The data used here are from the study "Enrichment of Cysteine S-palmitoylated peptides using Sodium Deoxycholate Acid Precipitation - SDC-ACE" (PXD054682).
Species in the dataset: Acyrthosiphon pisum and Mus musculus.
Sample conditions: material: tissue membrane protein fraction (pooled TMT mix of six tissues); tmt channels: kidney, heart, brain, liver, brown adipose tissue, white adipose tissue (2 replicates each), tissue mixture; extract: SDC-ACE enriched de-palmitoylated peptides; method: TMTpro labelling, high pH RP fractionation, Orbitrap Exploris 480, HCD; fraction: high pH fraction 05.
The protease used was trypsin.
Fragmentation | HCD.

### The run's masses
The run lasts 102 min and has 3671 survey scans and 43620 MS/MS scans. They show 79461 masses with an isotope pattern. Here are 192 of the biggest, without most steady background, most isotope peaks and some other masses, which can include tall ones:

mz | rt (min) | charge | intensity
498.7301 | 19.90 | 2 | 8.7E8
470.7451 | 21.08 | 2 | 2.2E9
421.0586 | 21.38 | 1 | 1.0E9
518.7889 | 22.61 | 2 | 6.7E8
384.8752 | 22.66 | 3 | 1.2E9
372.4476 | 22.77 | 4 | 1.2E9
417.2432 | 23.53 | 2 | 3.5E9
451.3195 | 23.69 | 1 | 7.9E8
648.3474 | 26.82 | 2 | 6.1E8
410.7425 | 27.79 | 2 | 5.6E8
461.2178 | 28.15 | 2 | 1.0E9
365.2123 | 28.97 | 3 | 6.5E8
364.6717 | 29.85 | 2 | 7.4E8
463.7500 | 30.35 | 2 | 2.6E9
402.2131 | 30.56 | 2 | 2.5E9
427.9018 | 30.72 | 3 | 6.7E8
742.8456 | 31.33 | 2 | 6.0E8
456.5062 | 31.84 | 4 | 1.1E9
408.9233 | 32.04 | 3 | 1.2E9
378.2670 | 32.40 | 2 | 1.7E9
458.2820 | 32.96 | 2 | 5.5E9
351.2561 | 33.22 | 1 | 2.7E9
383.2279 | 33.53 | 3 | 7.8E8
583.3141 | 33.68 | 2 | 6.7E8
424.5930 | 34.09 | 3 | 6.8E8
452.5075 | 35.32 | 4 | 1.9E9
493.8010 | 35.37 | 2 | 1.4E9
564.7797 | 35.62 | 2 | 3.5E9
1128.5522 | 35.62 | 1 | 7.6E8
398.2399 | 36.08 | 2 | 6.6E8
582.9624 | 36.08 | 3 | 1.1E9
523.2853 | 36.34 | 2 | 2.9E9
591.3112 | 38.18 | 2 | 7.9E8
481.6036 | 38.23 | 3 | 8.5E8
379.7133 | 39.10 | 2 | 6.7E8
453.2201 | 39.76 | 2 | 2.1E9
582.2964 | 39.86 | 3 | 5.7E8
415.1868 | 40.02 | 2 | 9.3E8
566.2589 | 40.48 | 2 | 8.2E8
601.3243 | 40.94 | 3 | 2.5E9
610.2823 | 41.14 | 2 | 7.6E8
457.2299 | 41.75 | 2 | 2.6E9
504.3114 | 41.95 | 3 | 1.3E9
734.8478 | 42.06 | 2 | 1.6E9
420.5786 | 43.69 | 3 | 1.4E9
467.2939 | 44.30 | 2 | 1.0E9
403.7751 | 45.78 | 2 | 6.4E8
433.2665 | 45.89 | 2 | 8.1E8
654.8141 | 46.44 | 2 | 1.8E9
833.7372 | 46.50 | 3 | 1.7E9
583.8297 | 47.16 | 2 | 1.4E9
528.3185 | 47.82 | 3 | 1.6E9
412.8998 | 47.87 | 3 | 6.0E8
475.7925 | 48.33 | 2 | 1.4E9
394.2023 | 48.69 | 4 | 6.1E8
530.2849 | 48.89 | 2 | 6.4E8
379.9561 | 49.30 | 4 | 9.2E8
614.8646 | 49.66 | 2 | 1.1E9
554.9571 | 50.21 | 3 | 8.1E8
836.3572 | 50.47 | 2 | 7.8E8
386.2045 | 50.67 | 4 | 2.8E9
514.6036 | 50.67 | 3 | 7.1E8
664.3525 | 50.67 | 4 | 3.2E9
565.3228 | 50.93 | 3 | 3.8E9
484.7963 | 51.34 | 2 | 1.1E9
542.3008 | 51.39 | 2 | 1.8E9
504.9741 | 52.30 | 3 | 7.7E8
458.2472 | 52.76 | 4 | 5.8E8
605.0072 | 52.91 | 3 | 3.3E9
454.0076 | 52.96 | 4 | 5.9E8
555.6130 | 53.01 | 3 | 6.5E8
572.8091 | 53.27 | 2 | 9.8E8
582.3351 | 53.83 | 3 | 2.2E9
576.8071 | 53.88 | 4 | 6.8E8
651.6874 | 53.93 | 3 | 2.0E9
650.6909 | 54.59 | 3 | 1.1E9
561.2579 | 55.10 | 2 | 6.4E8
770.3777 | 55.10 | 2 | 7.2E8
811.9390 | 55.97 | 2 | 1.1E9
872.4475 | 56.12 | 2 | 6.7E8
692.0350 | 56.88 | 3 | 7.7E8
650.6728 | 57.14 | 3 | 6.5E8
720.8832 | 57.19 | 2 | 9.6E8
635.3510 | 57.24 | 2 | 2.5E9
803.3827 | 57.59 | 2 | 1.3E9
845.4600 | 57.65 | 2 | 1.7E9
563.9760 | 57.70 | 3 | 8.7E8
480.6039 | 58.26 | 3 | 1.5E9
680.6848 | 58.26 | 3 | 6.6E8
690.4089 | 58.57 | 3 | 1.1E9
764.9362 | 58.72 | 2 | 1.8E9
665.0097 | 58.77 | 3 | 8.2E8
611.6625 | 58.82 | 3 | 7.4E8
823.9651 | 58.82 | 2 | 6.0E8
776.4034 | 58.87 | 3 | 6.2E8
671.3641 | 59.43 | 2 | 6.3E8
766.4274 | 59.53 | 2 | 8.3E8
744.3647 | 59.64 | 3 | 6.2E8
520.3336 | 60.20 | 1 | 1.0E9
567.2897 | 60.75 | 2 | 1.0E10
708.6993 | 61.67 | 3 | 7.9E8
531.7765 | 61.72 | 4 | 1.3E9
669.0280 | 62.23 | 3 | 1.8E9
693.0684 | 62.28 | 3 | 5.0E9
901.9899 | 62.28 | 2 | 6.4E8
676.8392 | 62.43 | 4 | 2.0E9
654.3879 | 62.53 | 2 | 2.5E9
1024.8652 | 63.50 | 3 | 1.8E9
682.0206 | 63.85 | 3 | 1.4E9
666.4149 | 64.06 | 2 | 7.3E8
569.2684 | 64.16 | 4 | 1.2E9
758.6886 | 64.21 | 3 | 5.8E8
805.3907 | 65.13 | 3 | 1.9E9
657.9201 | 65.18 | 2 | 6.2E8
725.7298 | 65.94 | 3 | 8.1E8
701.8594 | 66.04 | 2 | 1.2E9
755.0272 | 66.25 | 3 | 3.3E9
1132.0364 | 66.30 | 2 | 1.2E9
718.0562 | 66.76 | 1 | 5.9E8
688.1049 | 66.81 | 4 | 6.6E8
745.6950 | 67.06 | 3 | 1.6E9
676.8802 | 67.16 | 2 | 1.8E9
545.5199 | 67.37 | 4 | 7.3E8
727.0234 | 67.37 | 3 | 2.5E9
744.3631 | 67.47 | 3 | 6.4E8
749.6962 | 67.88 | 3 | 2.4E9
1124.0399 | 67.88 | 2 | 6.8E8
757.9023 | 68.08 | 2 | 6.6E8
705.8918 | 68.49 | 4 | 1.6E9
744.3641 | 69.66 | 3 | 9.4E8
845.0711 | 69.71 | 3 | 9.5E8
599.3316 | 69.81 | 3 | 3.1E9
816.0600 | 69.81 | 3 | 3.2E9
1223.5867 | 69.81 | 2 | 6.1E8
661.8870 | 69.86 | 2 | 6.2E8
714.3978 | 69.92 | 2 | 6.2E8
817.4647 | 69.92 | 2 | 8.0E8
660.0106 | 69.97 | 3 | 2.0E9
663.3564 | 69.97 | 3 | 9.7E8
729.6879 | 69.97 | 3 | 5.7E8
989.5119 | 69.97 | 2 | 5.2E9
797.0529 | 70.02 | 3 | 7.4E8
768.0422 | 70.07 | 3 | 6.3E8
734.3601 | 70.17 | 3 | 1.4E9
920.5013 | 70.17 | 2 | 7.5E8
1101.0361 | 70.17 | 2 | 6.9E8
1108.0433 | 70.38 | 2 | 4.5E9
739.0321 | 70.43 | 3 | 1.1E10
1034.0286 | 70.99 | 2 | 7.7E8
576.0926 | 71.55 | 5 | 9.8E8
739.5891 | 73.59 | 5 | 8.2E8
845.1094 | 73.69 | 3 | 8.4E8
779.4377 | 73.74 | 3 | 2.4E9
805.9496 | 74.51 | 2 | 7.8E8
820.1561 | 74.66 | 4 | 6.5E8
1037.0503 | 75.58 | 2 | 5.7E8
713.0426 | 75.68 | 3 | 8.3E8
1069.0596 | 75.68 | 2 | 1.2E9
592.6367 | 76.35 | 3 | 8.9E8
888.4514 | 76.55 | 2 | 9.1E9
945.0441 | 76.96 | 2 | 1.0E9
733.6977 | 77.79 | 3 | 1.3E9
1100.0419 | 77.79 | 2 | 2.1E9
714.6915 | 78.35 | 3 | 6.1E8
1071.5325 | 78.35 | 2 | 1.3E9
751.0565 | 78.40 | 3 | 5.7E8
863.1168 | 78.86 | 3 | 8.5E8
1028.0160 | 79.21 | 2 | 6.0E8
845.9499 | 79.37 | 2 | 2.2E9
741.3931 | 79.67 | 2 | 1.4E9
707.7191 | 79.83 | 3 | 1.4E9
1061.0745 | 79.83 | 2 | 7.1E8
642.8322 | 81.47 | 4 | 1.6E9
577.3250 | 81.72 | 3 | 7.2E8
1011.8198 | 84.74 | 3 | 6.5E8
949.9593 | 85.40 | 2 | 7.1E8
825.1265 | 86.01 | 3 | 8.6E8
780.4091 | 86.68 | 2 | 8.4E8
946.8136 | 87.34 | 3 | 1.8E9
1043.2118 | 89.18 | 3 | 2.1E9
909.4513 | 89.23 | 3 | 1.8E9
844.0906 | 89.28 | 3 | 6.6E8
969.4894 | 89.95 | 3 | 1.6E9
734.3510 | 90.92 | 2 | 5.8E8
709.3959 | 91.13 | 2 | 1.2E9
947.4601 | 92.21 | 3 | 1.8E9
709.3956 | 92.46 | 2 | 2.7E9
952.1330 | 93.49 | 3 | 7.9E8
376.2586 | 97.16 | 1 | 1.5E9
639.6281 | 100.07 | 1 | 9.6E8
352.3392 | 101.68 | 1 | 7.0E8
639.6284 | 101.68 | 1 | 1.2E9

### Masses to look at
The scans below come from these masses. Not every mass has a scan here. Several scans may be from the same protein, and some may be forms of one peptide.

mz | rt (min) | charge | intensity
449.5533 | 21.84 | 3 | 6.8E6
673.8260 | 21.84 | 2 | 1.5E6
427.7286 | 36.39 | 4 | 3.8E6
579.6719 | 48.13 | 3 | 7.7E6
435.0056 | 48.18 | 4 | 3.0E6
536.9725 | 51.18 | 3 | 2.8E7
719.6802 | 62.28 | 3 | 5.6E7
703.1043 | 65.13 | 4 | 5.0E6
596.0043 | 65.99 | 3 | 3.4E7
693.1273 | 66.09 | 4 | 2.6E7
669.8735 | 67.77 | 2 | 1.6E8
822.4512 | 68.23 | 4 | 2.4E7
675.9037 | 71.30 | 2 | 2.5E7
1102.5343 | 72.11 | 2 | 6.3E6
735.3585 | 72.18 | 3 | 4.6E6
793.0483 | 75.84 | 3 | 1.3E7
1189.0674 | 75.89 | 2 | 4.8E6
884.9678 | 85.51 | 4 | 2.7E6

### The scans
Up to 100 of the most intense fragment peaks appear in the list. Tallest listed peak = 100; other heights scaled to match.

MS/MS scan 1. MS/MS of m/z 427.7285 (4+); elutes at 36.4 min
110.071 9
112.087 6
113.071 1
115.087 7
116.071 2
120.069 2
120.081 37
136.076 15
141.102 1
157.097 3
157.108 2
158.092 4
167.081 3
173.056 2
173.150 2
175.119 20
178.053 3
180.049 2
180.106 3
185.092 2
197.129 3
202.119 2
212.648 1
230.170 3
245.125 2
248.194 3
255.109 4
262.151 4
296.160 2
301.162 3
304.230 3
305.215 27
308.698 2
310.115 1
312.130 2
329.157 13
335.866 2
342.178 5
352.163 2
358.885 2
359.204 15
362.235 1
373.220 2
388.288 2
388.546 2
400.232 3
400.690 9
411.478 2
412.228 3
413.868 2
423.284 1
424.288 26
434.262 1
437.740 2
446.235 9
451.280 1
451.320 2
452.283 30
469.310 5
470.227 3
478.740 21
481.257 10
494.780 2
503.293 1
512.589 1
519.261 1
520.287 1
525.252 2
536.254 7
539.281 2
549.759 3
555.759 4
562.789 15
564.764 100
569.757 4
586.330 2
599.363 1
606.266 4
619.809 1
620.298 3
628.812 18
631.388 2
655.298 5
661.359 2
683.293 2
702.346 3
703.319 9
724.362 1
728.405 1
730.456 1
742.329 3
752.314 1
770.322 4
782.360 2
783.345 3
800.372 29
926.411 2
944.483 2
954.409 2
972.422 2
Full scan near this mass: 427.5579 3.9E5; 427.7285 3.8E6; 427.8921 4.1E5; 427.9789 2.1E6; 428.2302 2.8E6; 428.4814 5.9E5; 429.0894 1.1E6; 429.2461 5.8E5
Identified fragments: 112.087 (imm. R-NH3), 120.081 (imm. F), 157.097 (int. SP-CO), 157.108 (y1-H2O), 158.092 (y1-NH3), 167.081 (int. SP-H2O), 173.056 (int. GD), 175.119 (y1), 180.106 (y3 2+), 185.092 (int. SP), 245.125 (y2-NH3), 262.151 (y2), 305.215 (cleaved tag), 329.157 (int. GDR), 335.866 (b6 3+), 342.178 (y3-NH3), 352.163 (y6 2+), 359.204 (y3), 400.690 (y7 2+), 446.235 (y4), 470.227 (y8-NH3 2+), 478.740 (y8 2+), 494.780 (b6-NH3 2+), 503.293 (b6 2+), 536.254 (y9 2+), 555.759 (y10-H2O 2+), 564.764 (y10 2+), 606.266 (y5), 703.319 (y6), 782.360 (y7-H2O), 783.345 (y7-NH3), 800.372 (y7)
Candidate: FK(tmtpro)GDRPPC(cam)SPSR
Posterior probability: 0.99
Runners-up: none
Source protein: Polypyrimidine tract-binding protein 3 (Ptbp3, Q8BHD7)

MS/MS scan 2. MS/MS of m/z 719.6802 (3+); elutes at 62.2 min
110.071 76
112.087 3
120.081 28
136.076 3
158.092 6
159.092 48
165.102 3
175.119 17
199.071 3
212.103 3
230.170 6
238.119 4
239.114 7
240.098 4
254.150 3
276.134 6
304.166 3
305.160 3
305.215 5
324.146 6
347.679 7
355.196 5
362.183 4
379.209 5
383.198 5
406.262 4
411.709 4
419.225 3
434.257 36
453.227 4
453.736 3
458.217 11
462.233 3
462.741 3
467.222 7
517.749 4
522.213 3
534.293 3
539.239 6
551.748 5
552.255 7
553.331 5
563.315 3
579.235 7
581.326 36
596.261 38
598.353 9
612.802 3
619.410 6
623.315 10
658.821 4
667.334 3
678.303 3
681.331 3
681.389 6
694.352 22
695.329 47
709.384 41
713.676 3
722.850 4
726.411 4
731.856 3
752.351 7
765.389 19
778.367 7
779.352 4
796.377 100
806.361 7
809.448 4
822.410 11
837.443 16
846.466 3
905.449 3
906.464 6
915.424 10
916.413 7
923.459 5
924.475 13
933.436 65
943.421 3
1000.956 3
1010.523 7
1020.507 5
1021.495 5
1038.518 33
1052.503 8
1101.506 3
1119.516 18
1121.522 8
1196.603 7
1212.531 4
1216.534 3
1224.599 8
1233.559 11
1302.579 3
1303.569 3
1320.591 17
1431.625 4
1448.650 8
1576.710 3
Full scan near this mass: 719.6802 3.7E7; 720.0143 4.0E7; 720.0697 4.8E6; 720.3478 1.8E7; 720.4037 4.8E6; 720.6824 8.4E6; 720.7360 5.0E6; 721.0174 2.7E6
Identified fragments: 110.071 (imm. H), 112.087 (imm. R-NH3), 120.081 (imm. F), 158.092 (y1-NH3), 159.092 (imm. W), 175.119 (y1), 239.114 (int. HT), 276.134 (int. FQ), 305.160 (y2-NH3), 305.215 (cleaved tag), 324.146 (int. WH), 362.183 (y3-NH3), 379.209 (y3), 406.262 (a1), 434.257 (b1), 458.217 (y8-H2O 2+), 467.222 (y8 2+), 522.213 (y4-NH3), 539.239 (y4), 551.748 (y9-NH3 2+), 552.255 (y9-NH3 2+ isotope), 553.331 (a2), 563.315 (b2-H2O), 579.235 (y5-NH3), 581.326 (b2), 596.261 (y5), 678.303 (y6-NH3), 681.331 (b8 2+), 681.389 (a3), 695.329 (y6), 709.384 (b3), 713.676 (prec-H2O 3+), 722.850 (b9-H2O 2+), 731.856 (b9 2+), 778.367 (y7-H2O), 779.352 (y7-NH3), 796.377 (y7), 809.448 (a4), 837.443 (b4), 906.464 (b5-H2O), 915.424 (y8-H2O), 916.413 (y8-NH3), 924.475 (b5), 933.436 (y8), 1010.523 (a6), 1020.507 (b6-H2O), 1021.495 (b6-NH3), 1038.518 (b6), 1101.506 (y9-H2O), 1119.516 (y9), 1196.603 (a7), 1216.534 (y10-NH3), 1224.599 (b7), 1233.559 (y10), 1302.579 (y11-H2O), 1303.569 (y11-NH3), 1320.591 (y11), 1431.625 (y12-NH3), 1448.650 (y12), 1576.710 (y13)
Candidate: (tmtpro)-EFQQSNWHTVGC(cam)GFR
Posterior probability: 0.99
Runners-up: none
Source protein: Methionine adenosyltransferase 2 subunit beta (Mat2b, Q99LB6)

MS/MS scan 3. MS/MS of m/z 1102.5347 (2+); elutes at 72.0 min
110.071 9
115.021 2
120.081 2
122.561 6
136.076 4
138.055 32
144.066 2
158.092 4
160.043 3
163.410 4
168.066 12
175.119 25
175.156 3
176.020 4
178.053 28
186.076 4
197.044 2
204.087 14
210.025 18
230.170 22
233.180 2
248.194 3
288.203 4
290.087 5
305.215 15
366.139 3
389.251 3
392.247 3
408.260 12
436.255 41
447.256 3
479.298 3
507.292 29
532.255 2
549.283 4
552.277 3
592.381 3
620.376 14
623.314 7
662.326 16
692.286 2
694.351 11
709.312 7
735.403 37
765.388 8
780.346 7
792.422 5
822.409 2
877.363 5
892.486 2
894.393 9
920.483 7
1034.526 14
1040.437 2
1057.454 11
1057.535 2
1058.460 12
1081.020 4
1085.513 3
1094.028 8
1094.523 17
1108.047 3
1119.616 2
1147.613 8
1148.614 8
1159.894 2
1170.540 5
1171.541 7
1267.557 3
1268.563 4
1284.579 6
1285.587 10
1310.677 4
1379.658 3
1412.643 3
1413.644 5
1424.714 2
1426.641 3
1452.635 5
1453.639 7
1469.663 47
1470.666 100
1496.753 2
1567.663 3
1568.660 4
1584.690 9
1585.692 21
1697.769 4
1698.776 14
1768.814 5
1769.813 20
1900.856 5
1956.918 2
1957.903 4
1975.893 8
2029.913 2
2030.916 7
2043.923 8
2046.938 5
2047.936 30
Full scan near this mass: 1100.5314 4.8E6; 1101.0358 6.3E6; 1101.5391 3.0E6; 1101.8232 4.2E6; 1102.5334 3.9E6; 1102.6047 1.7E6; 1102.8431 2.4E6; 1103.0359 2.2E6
Identified fragments: 136.076 (imm. Y), 158.092 (y1-NH3), 175.119 (y1), 288.203 (y2), 305.215 (cleaved tag), 389.251 (y3), 408.260 (a1), 436.255 (b1), 479.298 (a2), 507.292 (b2), 532.255 (y4-NH3), 549.283 (y4), 592.381 (a3), 620.376 (b3), 692.286 (y5-NH3), 709.312 (y5), 735.403 (b4), 780.346 (y6), 792.422 (b5), 877.363 (y7-NH3), 892.486 (a6), 894.393 (y7), 920.483 (b6), 1034.526 (b7), 1040.437 (y8-NH3), 1057.454 (y8), 1058.460 (y8 isotope), 1094.028 (prec-NH3 2+), 1094.523 (prec-NH3 2+ isotope), 1119.616 (a8), 1147.613 (b8), 1148.614 (b8 isotope), 1170.540 (y9), 1171.541 (y9 isotope), 1267.557 (y10-NH3), 1268.563 (y10-NH3 isotope), 1284.579 (y10), 1285.587 (y10 isotope), 1310.677 (b9), 1412.643 (y11), 1424.714 (b10), 1452.635 (y12-NH3), 1453.639 (y12-NH3 isotope), 1469.663 (y12), 1567.663 (y13-NH3), 1568.660 (y13-NH3 isotope), 1584.690 (y13), 1697.769 (y14), 1768.814 (y15)
Candidate: (tmtpro)-MALDGQNIYNAC(cam)C(cam)TLR
Posterior probability: 0.99
Runners-up: none
Source protein: Polypyrimidine tract-binding protein 3 (Ptbp3, Q8BHD7)

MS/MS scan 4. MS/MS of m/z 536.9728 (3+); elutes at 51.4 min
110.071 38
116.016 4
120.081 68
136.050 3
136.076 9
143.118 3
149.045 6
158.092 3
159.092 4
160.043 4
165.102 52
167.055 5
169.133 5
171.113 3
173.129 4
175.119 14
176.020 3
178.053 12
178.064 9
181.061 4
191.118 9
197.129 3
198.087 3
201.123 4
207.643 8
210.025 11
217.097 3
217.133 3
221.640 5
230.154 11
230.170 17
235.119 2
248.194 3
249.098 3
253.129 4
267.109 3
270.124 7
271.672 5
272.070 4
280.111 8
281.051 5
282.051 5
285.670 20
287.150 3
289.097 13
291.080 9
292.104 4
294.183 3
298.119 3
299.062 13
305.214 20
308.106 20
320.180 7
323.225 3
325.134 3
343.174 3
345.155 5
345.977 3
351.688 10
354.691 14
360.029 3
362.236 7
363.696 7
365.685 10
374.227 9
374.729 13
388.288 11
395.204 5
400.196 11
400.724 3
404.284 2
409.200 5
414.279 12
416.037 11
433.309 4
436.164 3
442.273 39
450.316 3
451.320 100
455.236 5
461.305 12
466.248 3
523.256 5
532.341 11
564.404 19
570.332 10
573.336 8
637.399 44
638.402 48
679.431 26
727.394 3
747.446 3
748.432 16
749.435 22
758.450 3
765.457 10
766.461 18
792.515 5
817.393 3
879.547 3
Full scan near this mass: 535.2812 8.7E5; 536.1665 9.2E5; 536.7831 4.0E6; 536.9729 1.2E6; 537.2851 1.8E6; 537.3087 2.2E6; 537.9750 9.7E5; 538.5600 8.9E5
Identified fragments: 110.071 (imm. H), 221.640 (b1 2+), 285.670 (b2 2+), 305.214 (cleaved tag), 365.685 (b3 2+), 400.196 (b4-H2O 2+), 409.200 (b4 2+), 414.279 (a1), 433.309 (y1-H2O), 442.273 (b1), 451.320 (y1), 523.256 (b6 2+), 564.404 (y2), 570.332 (b2), 679.431 (y3), 792.515 (y4), 817.393 (b4), 879.547 (y5)
Candidate: (tmtpro)-HQC(cam)SIDLK(tmtpro)
Posterior probability: 0.99
Runners-up: none
Source protein: Protein DDI1 homolog 1 (Ddi1, Q9DAF3) (or a close relative)

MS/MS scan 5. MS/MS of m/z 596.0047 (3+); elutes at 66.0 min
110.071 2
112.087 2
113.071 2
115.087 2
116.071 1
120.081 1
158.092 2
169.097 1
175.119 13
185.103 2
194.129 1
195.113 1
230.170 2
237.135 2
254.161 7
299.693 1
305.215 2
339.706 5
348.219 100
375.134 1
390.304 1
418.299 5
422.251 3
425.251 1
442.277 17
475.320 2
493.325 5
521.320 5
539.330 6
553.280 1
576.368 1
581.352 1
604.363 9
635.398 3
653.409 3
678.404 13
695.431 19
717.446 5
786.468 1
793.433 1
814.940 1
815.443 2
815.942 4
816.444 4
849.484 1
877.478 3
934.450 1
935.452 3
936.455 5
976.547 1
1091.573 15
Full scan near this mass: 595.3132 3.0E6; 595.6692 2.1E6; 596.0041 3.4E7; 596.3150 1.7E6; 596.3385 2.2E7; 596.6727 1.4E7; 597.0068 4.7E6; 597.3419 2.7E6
Identified fragments: 112.087 (imm. R-NH3), 158.092 (y1-NH3), 169.097 (int. PA), 175.119 (y1), 254.161 (int. PR), 299.693 (y5 2+), 305.215 (cleaved tag), 339.706 (y6-NH3 2+), 348.219 (y6 2+), 375.134 (int. C(cam)VD), 390.304 (a1), 418.299 (b1), 422.251 (int. PRPA), 425.251 (y4-NH3), 442.277 (y4), 475.320 (b2), 521.320 (int. PRPAV), 576.368 (a3), 581.352 (y5-NH3), 604.363 (b3), 678.404 (y6-NH3), 695.431 (y6), 717.446 (b4), 793.433 (y7-NH3), 849.484 (a5), 877.478 (b5), 976.547 (b6), 1091.573 (b7)
Candidate: (tmtpro)-LGELC(cam)VDPRPAVR
Posterior probability: 0.99
Runners-up: none
Source protein: Protein MON2 homolog (Mon2, Q80TL7)

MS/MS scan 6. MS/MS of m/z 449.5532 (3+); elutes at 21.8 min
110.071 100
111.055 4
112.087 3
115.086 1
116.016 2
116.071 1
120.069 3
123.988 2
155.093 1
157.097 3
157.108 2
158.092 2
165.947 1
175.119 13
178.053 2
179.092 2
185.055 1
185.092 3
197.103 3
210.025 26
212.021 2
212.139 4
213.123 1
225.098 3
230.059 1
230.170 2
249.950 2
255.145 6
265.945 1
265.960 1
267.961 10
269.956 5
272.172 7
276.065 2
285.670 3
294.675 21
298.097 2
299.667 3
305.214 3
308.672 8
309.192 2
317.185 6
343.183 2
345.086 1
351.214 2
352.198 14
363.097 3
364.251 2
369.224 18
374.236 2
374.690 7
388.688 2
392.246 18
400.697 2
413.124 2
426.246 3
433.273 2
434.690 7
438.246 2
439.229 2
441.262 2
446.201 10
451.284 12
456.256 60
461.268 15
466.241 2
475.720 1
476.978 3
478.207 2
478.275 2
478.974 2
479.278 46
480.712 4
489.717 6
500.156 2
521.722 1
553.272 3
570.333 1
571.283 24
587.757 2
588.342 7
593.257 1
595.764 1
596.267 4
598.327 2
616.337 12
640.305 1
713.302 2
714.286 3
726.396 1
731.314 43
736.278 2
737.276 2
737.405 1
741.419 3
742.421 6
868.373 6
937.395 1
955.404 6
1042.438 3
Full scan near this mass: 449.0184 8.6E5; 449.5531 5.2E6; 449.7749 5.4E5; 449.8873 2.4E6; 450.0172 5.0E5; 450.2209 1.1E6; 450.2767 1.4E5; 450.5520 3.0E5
Identified fragments: 110.071 (imm. H), 112.087 (imm. R-NH3), 157.097 (int. SP-CO), 157.108 (y1-H2O), 158.092 (y1-NH3), 175.119 (y1), 185.092 (int. SP), 197.103 (int. SH-CO), 225.098 (int. SH), 255.145 (y2-NH3), 272.172 (y2), 276.065 (int. C(cam)D), 298.097 (int. HC(cam)), 299.667 (b3-H2O 2+), 305.214 (cleaved tag), 308.672 (b3 2+), 345.086 (int. C(cam)DS-H2O), 351.214 (y3-H2O), 352.198 (y3-NH3), 363.097 (int. C(cam)DS), 364.251 (a1), 369.224 (y3), 388.688 (b4 2+), 392.246 (b1), 413.124 (int. HC(cam)D), 434.690 (y7 2+), 438.246 (y4-H2O), 439.229 (y4-NH3), 446.201 (b5 2+), 451.284 (a2), 456.256 (y4), 461.268 (b2-H2O), 478.207 (y8 2+), 479.278 (b2), 480.712 (b6-H2O 2+), 489.717 (b6 2+), 500.156 (int. SHC(cam)D), 553.272 (y5-H2O), 571.283 (y5), 588.342 (a3), 598.327 (b3-H2O), 616.337 (b3), 713.302 (y6-H2O), 714.286 (y6-NH3), 731.314 (y6), 868.373 (y7), 937.395 (y8-H2O), 955.404 (y8)
Candidate: (tmtpro)-SSHC(cam)DSPPR
Posterior probability: 0.99
Runners-up: none
Source protein: BCL2/adenovirus E1B 19 kDa protein-interacting protein 3 (Bnip3, O55003)

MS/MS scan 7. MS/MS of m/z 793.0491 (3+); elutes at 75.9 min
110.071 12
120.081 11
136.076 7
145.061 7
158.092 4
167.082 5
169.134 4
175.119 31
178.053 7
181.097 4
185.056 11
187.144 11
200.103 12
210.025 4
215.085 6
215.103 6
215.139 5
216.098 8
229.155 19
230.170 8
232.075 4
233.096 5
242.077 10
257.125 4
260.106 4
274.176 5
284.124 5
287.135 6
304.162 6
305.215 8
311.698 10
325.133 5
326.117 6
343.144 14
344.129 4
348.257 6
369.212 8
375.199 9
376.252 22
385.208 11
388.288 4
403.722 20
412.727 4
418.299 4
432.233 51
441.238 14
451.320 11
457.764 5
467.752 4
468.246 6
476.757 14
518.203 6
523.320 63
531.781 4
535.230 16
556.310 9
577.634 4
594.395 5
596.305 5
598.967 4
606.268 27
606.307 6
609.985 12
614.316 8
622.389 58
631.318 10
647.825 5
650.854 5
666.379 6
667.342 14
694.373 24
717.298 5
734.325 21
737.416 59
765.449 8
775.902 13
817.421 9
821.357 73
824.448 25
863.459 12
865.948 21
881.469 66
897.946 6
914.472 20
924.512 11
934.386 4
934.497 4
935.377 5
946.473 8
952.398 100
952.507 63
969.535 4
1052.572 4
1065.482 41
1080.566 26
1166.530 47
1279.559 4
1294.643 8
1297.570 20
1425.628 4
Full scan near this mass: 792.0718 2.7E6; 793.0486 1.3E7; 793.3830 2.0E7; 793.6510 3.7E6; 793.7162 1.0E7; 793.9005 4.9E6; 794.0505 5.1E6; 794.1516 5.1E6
Identified fragments: 120.081 (imm. F), 145.061 (int. SG), 158.092 (y1-NH3), 175.119 (y1), 187.144 (int. TI-CO), 200.103 (int. AQ), 215.085 (int. MT-H2O), 215.103 (int. VD), 215.139 (int. TI), 216.098 (int. SQ), 232.075 (int. AC(cam)), 233.096 (int. MT), 257.125 (int. GAQ), 260.106 (int. QM), 287.135 (y2-NH3), 304.162 (y2), 305.215 (cleaved tag), 348.257 (a1), 375.199 (y3), 376.252 (b1), 518.203 (y4-NH3), 523.320 (b2), 535.230 (y4), 594.395 (a3), 606.268 (y5), 622.389 (b3), 717.298 (y6-NH3), 734.325 (y6), 737.416 (b4), 821.357 (y7), 824.448 (b5), 863.459 (b6-H2O), 881.469 (b6), 924.512 (a7), 934.386 (y8-H2O), 934.497 (b7-H2O), 935.377 (y8-NH3), 952.398 (y8), 952.507 (b7), 1052.572 (a8), 1065.482 (y9), 1080.566 (b8), 1166.530 (y10), 1279.559 (y11-H2O), 1294.643 (b10-H2O), 1297.570 (y11), 1425.628 (y12)
Candidate: (tmtpro)-AFVDSGAQMTIMSQAC(cam)AER
Posterior probability: 0.99
Runners-up: none
Source protein: Protein DDI1 homolog 1 (Ddi1, Q9DAF3) (or a close relative)

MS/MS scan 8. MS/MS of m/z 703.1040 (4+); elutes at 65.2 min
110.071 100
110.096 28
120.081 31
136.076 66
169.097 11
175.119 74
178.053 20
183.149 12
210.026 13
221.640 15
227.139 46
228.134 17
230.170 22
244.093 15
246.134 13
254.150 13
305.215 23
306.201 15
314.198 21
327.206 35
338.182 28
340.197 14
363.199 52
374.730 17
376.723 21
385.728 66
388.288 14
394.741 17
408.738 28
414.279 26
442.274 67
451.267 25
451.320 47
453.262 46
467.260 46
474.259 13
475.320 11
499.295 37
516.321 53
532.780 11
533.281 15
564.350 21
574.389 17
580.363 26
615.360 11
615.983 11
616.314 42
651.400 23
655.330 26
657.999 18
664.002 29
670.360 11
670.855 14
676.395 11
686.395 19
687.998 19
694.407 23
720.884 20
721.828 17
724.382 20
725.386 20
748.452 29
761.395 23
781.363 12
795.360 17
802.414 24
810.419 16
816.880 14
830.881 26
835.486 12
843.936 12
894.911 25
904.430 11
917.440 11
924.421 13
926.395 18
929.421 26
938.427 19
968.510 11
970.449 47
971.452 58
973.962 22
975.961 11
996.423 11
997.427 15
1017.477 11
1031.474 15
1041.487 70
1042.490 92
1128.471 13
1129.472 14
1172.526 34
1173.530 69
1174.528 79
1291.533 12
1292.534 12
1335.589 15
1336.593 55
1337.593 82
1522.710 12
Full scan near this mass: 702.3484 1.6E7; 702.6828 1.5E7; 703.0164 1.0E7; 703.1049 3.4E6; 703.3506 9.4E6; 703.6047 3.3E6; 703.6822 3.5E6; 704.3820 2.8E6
Identified fragments: 120.081 (imm. F), 136.076 (imm. Y), 305.215 (cleaved tag), 374.730 (y4 2+), 451.320 (y1), 580.363 (y2), 651.400 (y3), 721.828 (b12 2+), 748.452 (y4), 795.360 (b13 2+), 830.881 (b14 2+), 835.486 (y5), 894.911 (b15 2+), 926.395 (b8), 929.421 (b16-H2O 2+), 938.427 (b16 2+), 1031.474 (b18 2+)
Candidate: RYFGGTEDRLSC(cam)FAQSVSPAEK(tmtpro)
Posterior probability: 0.99
Runners-up: none
Source protein: Fascin (Fscn1, Q61553)

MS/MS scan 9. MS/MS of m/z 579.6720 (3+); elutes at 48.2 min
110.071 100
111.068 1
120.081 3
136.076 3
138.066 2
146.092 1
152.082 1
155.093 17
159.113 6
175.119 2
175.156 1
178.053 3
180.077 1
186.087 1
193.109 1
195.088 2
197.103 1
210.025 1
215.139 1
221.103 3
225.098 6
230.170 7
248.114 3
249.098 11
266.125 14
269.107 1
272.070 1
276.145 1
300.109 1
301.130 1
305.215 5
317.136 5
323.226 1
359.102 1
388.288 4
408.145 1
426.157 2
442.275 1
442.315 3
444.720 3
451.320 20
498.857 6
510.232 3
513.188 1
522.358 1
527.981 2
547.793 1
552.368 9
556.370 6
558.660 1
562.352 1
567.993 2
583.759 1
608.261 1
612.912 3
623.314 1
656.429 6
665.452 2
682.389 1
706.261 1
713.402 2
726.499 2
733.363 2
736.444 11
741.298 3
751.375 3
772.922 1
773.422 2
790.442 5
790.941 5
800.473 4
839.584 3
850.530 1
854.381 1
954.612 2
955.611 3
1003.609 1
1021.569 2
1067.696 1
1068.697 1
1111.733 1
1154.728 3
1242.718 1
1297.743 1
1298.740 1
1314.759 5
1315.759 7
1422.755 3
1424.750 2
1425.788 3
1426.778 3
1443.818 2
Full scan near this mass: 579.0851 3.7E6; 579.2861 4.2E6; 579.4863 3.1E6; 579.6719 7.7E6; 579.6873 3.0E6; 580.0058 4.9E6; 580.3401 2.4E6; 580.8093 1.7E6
Identified fragments: 110.071 (imm. H), 248.114 (b2-H2O), 249.098 (b2-NH3), 266.125 (b2), 305.215 (cleaved tag), 408.145 (b3-H2O), 426.157 (b3), 442.315 (y2 2+), 451.320 (y1), 498.857 (y3 2+), 513.188 (b4), 556.370 (y4 2+), 608.261 (b5-H2O), 612.912 (y5 2+), 656.429 (y6 2+), 736.444 (y7 2+), 741.298 (b6), 800.473 (y8 2+), 854.381 (b7), 1111.733 (y4)
Candidate: HQC(cam)SIDLK(tmtpro)K(tmtpro)
Posterior probability: 0.99
Runners-up: none
Source protein: Protein DDI1 homolog 1 (Ddi1, Q9DAF3) (or a close relative)

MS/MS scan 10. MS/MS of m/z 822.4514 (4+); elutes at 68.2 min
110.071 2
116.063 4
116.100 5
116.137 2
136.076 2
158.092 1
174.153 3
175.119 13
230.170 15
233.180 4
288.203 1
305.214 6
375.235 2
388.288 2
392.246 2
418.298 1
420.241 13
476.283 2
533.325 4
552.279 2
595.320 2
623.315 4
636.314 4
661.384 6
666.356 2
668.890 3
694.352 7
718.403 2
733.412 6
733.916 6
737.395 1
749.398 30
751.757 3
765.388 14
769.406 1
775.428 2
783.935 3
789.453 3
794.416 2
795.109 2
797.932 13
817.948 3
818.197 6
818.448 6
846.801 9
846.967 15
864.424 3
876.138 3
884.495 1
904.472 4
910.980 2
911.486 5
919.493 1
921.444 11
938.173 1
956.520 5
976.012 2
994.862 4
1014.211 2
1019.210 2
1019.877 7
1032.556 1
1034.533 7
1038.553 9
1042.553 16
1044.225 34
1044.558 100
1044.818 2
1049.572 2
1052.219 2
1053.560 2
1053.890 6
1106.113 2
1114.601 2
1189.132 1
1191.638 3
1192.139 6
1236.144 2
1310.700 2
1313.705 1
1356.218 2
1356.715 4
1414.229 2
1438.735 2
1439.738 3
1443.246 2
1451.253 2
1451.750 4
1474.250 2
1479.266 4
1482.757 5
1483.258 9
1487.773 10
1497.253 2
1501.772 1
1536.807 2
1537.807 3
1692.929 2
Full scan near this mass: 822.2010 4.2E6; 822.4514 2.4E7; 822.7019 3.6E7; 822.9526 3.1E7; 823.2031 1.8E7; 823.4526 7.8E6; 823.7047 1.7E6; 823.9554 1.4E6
Identified fragments: 158.092 (y1-NH3), 175.119 (y1), 288.203 (y2), 305.214 (cleaved tag), 375.235 (y3), 392.246 (a1), 420.241 (b1), 476.283 (y4), 533.325 (b2), 636.314 (y5), 661.384 (b3), 668.890 (b7 2+), 718.403 (b4), 733.412 (b8 2+), 733.916 (y10 2+), 749.398 (y6), 751.757 (b12 3+), 775.428 (b5), 789.453 (b13 3+), 795.109 (y15 3+), 797.932 (b9 2+), 817.948 (prec-H2O 4+), 818.197 (prec-NH3 4+), 818.448 (prec-NH3 4+ isotope), 846.801 (b15 3+), 846.967 (y12 2+), 864.424 (y7), 876.138 (y18 3+), 884.495 (b16 3+), 904.472 (b6), 910.980 (b11 2+), 911.486 (y13 2+), 921.444 (y8), 956.520 (y20 3+), 976.012 (y14 2+), 1034.533 (y9), 1313.705 (y18 2+), 1692.929 (y12)
Candidate: (tmtpro)-DLQGGEK(tmtpro)EEPEK(tmtpro)LGDIC(cam)TSLR
Posterior probability: 0.99
Runners-up: none
Source protein: Synaptotagmin-2 (Syt2, P46097)

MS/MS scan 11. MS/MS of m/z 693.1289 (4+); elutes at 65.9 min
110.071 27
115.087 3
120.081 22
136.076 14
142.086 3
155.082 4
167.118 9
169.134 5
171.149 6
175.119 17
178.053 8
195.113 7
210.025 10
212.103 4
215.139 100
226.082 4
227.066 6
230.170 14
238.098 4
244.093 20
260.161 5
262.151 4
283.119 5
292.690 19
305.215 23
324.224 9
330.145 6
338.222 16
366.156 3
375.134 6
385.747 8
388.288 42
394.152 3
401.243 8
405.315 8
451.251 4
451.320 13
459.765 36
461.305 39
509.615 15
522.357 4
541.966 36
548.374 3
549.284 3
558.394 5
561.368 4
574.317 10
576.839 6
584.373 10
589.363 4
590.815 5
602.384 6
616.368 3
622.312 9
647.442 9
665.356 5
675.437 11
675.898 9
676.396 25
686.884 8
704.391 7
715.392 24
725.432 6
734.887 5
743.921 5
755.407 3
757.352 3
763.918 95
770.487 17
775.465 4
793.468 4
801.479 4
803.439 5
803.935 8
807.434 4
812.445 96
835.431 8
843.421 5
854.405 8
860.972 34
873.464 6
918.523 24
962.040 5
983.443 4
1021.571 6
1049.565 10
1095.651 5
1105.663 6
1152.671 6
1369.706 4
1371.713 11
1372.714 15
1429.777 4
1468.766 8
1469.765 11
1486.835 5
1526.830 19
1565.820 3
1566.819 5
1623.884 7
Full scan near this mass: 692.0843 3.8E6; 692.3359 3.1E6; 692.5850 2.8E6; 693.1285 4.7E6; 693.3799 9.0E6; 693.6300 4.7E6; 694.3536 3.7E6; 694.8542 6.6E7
Identified fragments: none made
Candidate: unassigned

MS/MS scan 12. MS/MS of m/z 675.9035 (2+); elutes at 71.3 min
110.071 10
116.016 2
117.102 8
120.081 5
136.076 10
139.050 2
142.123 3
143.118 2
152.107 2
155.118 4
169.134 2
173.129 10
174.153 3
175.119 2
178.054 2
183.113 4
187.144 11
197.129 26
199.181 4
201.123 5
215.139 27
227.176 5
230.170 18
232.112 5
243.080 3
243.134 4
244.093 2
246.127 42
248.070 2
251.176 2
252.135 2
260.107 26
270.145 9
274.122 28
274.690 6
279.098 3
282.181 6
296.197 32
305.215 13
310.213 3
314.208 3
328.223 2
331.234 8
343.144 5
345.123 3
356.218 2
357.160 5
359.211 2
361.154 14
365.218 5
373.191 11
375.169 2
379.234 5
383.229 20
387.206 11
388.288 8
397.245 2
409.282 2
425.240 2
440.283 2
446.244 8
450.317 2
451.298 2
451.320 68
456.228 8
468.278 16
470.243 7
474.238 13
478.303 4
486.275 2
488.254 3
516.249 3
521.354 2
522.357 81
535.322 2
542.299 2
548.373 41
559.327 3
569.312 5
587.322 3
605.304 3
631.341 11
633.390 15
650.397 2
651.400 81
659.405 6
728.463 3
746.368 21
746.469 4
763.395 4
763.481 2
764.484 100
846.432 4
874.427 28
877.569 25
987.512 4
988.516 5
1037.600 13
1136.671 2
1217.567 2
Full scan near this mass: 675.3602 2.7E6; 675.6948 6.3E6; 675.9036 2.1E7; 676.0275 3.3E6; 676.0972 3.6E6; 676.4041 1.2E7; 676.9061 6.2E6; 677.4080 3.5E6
Identified fragments: 173.129 (int. TV-CO), 183.113 (int. TV-H2O), 187.144 (a2), 197.129 (b2-H2O), 199.181 (int. IL-CO), 201.123 (int. TV), 215.139 (b2), 227.176 (int. IL), 232.112 (int. VC(cam)-CO), 243.134 (int. LE), 246.127 (int. C(cam)I-CO), 260.107 (int. VC(cam)), 274.122 (int. C(cam)I), 296.197 (b3-H2O), 305.215 (cleaved tag), 314.208 (b3), 343.144 (int. TVC(cam)-H2O), 356.218 (int. ILE), 361.154 (int. TVC(cam)), 373.191 (int. VC(cam)I), 387.206 (int. C(cam)IL), 446.244 (a4), 451.320 (y1), 456.228 (b4-H2O), 474.238 (b4), 486.275 (int. VC(cam)IL), 516.249 (int. C(cam)ILE), 522.357 (y2), 559.327 (a5), 569.312 (b5-H2O), 587.322 (b5), 633.390 (y3-H2O), 651.400 (y3), 746.469 (y4-H2O), 764.484 (y4), 877.569 (y5), 1037.600 (y6), 1136.671 (y7)
Candidate: LTVC(cam)ILEAK(tmtpro)
Posterior probability: 0.99
Runners-up: none
Source protein: Synaptotagmin-2 (Syt2, P46097)

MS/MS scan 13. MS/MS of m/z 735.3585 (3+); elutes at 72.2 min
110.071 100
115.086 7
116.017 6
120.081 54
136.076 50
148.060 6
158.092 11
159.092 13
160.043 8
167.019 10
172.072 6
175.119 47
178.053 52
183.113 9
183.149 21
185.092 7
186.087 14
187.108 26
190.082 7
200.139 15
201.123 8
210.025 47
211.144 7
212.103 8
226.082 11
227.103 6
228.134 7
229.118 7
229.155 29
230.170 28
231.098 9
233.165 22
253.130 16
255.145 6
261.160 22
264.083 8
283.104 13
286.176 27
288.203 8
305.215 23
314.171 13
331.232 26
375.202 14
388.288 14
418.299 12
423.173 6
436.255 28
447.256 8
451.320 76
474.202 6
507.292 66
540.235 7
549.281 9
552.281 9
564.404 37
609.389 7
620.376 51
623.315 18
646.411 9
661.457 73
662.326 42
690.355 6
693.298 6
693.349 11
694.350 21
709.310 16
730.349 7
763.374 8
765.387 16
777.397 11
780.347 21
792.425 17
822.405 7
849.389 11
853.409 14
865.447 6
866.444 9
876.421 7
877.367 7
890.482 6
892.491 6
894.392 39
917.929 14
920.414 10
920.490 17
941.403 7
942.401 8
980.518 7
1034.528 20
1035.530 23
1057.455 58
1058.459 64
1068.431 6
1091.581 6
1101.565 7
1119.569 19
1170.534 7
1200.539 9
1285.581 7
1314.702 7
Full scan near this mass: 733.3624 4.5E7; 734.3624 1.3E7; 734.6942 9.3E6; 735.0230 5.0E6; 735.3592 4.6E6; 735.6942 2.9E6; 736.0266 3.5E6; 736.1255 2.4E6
Same neutral mass as scan 3, at another charge and at about the same time. Shared peaks include that scan's y1, y2, y4, y5, y6, y7, y8 and y9.
Identified fragments: 136.076 (imm. Y), 158.092 (y1-NH3), 175.119 (y1), 288.203 (y2), 305.215 (cleaved tag), 436.255 (b1), 507.292 (b2), 549.281 (y4), 620.376 (b3), 709.310 (y5), 780.347 (y6), 792.425 (b5), 849.389 (y14 2+), 877.367 (y7-NH3), 892.491 (a6), 894.392 (y7), 920.490 (b6), 1034.528 (b7), 1035.530 (b7 isotope), 1057.455 (y8), 1058.459 (y8 isotope), 1170.534 (y9)
Candidate: (tmtpro)-MALDGQNIYNAC(cam)C(cam)TLR
Posterior probability: 0.99
Runners-up: none
Source protein: Polypyrimidine tract-binding protein 3 (Ptbp3, Q8BHD7)

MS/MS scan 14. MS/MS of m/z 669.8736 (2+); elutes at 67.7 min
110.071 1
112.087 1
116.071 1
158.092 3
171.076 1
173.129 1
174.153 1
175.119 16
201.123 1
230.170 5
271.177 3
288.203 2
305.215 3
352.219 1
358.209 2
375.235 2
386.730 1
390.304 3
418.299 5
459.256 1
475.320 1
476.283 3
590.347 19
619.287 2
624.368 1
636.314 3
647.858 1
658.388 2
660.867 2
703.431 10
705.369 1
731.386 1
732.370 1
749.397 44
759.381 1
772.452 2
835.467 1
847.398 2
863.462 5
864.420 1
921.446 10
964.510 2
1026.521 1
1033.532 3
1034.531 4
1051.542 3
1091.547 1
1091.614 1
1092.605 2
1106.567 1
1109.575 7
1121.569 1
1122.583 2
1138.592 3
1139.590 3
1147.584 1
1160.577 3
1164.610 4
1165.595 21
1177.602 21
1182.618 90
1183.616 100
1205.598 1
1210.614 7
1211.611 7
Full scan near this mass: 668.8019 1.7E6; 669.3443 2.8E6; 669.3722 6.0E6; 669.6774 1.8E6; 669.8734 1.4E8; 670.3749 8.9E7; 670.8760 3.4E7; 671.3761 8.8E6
Relative to scan 10, the neutral mass is about 1948.04 Da lighter. The peaks in common include scan 10's y1, y2, y3, y4, y5, y6, y7 and y8.
Identified fragments: 112.087 (imm. R-NH3), 158.092 (y1-NH3), 175.119 (y1), 271.177 (y2-NH3), 288.203 (y2), 305.215 (cleaved tag), 358.209 (y3-NH3), 375.235 (y3), 390.304 (a1), 418.299 (b1), 459.256 (y4-NH3), 475.320 (b2), 476.283 (y4), 590.347 (b3), 619.287 (y5-NH3), 636.314 (y5), 660.867 (prec-H2O 2+), 703.431 (b4), 731.386 (y6-H2O), 732.370 (y6-NH3), 749.397 (y6), 835.467 (a5), 847.398 (y7-NH3), 863.462 (b5), 864.420 (y7), 921.446 (y8), 964.510 (b6), 1033.532 (b7-H2O), 1051.542 (b7)
Candidate: (tmtpro)-LGDIC(cam)TSLR
Posterior probability: 0.99
Runners-up: none
Source protein: Synaptotagmin-2 (Syt2, P46097)

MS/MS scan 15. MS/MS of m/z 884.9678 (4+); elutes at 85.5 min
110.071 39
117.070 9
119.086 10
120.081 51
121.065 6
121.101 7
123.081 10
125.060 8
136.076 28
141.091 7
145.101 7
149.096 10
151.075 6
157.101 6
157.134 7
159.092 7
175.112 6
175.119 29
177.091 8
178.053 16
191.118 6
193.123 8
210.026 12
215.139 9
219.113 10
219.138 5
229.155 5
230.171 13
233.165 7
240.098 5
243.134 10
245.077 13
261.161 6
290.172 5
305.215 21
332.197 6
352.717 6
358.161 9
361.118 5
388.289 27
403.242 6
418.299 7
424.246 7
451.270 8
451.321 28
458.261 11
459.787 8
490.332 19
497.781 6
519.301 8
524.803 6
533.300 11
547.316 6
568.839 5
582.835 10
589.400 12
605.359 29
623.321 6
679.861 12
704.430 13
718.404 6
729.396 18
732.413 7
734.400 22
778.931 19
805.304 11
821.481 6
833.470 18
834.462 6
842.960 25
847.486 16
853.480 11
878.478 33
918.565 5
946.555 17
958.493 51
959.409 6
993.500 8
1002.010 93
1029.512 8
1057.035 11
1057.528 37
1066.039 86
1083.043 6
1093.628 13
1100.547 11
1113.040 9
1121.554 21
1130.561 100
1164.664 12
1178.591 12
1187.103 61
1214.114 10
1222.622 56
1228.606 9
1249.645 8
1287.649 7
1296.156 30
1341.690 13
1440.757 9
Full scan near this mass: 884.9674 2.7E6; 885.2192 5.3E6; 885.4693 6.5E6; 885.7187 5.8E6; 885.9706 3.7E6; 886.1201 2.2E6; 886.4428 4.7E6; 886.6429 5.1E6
Identified fragments: 120.081 (imm. F), 175.119 (y1), 191.118 (int. FA-CO), 215.139 (int. EL-CO), 219.113 (int. FA), 233.165 (int. LF-CO), 243.134 (int. EL), 245.077 (int. DE), 261.161 (int. LF), 305.215 (cleaved tag), 332.197 (int. LFA), 352.717 (b4 2+), 358.161 (int. DEL), 490.332 (int. GK(tmtpro)), 547.316 (b7 2+), 582.835 (b8 2+), 589.400 (b3), 605.359 (int. GK(tmtpro)D), 623.321 (y11 2+), 679.861 (y12 2+), 704.430 (b4), 729.396 (y13 2+), 732.413 (y6), 734.400 (int. GK(tmtpro)DE), 778.931 (y14 2+), 833.470 (b5), 842.960 (y15 2+), 878.478 (y16 2+), 918.565 (a6), 946.555 (b6), 958.493 (y17 2+), 993.500 (y18-NH3 2+), 1002.010 (y18 2+), 1029.512 (y9-NH3), 1057.035 (y19-H2O 2+), 1057.528 (y19-NH3 2+), 1066.039 (y19 2+), 1093.628 (b7), 1100.547 (y10-NH3), 1121.554 (y20-H2O 2+), 1130.561 (y20 2+), 1164.664 (b8), 1178.591 (y21-NH3 2+), 1187.103 (y21 2+), 1214.114 (y22-NH3 2+), 1222.622 (y22 2+), 1228.606 (y11-NH3), 1287.649 (y23-NH3 2+), 1296.156 (y23 2+), 1341.690 (y12-NH3), 1440.757 (y13-NH3)
Candidate: VGK(tmtpro)DELFALEQSC(cam)AQVVLQAANERNVSTR
Posterior probability: 0.99
Runners-up: none
Source protein: Fascin (Fscn1, Q61553)

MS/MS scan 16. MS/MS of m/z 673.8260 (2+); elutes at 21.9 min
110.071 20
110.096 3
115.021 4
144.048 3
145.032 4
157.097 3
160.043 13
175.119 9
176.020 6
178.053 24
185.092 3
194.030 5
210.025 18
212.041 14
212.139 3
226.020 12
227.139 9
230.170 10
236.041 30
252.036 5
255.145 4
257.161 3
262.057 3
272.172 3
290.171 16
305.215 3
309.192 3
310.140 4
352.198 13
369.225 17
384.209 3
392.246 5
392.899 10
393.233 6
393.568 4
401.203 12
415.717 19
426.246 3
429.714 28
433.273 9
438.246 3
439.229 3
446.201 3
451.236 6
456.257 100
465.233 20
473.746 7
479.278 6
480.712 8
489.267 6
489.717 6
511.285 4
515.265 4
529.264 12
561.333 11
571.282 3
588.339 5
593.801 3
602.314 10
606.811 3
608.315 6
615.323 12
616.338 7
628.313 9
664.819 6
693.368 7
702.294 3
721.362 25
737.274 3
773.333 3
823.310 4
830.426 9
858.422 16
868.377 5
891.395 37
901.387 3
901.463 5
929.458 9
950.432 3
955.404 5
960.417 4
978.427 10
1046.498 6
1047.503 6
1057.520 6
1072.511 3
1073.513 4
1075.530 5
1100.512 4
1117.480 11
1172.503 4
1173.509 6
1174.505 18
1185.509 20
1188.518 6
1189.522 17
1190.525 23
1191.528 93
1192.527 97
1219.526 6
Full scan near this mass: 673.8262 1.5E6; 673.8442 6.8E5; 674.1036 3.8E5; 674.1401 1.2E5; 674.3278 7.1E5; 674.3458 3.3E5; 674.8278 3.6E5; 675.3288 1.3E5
Same neutral mass as scan 6, in a different charge state and at about the same time. Recurring here: scan 6's b6 2+, y1, y2, y3, y4, y5, y7 and y8.
Identified fragments: 110.071 (imm. H), 175.119 (y1), 255.145 (y2-NH3), 272.172 (y2), 305.215 (cleaved tag), 352.198 (y3-NH3), 369.225 (y3), 392.246 (b1), 438.246 (y4-H2O), 439.229 (y4-NH3), 446.201 (b5 2+), 456.257 (y4), 479.278 (b2), 480.712 (b6-H2O 2+), 489.717 (b6 2+), 571.282 (y5), 588.339 (a3), 616.338 (b3), 664.819 (prec-H2O 2+), 868.377 (y7), 891.395 (b5), 950.432 (a6), 955.404 (y8), 960.417 (b6-H2O), 978.427 (b6)
Candidate: (tmtpro)-SSHC(cam)DSPPR
Posterior probability: 0.99
Runners-up: none
Source protein: BCL2/adenovirus E1B 19 kDa protein-interacting protein 3 (Bnip3, O55003)

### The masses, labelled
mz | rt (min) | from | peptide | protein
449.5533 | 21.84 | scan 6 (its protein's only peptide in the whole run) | (tmtpro)-SSHC(cam)DSPPR | Bnip3 (rests on one peptide)
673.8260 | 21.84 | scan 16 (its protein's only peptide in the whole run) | (tmtpro)-SSHC(cam)DSPPR | Bnip3 (rests on one peptide)
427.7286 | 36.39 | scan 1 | FK(tmtpro)GDRPPC(cam)SPSR | Ptbp3
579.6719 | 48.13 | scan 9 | HQC(cam)SIDLK(tmtpro)K(tmtpro) | Ddi1 (or a close relative)
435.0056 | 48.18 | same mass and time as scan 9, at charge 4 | HQC(cam)SIDLK(tmtpro)K(tmtpro) | Ddi1 (or a close relative)
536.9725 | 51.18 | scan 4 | (tmtpro)-HQC(cam)SIDLK(tmtpro) | Ddi1 (or a close relative)
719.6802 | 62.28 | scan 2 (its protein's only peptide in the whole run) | (tmtpro)-EFQQSNWHTVGC(cam)GFR | Mat2b (rests on one peptide)
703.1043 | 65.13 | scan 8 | RYFGGTEDRLSC(cam)FAQSVSPAEK(tmtpro) | Fscn1
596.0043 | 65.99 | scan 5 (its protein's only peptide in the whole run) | (tmtpro)-LGELC(cam)VDPRPAVR | Mon2 (rests on one peptide)
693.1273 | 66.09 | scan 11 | unassigned | -
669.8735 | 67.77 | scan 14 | (tmtpro)-LGDIC(cam)TSLR | Syt2
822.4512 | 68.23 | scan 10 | (tmtpro)-DLQGGEK(tmtpro)EEPEK(tmtpro)LGDIC(cam)TSLR | Syt2
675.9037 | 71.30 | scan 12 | LTVC(cam)ILEAK(tmtpro) | Syt2
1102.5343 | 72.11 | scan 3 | (tmtpro)-MALDGQNIYNAC(cam)C(cam)TLR | Ptbp3
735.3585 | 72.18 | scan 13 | (tmtpro)-MALDGQNIYNAC(cam)C(cam)TLR | Ptbp3
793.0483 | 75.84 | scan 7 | (tmtpro)-AFVDSGAQMTIMSQAC(cam)AER | Ddi1 (or a close relative)
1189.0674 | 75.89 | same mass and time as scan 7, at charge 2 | (tmtpro)-AFVDSGAQMTIMSQAC(cam)AER | Ddi1 (or a close relative)
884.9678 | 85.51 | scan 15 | VGK(tmtpro)DELFALEQSC(cam)AQVVLQAANERNVSTR | Fscn1

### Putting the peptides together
- Scans 1, 3 and 13: 2 peptides of Polypyrimidine tract-binding protein 3 (Ptbp3, Q8BHD7). These scans cover residues 19-30 and 208-223 of its 523 residues.
- Scans 4, 7 and 9: 3 peptides of Protein DDI1 homolog 1 (Ddi1, Q9DAF3). These scans cover residues 263-281 and 344-352 of its 408 residues. Each could also come from a close relative.
- Scans 8 and 15: 2 peptides of Fascin (Fscn1, Q61553). These scans cover residues 110-131 and 248-276 of its 493 residues.
- Scans 10, 12 and 14: 3 peptides of Synaptotagmin-2 (Syt2, P46097). These scans cover residues 262-282 and 290-298 of its 422 residues.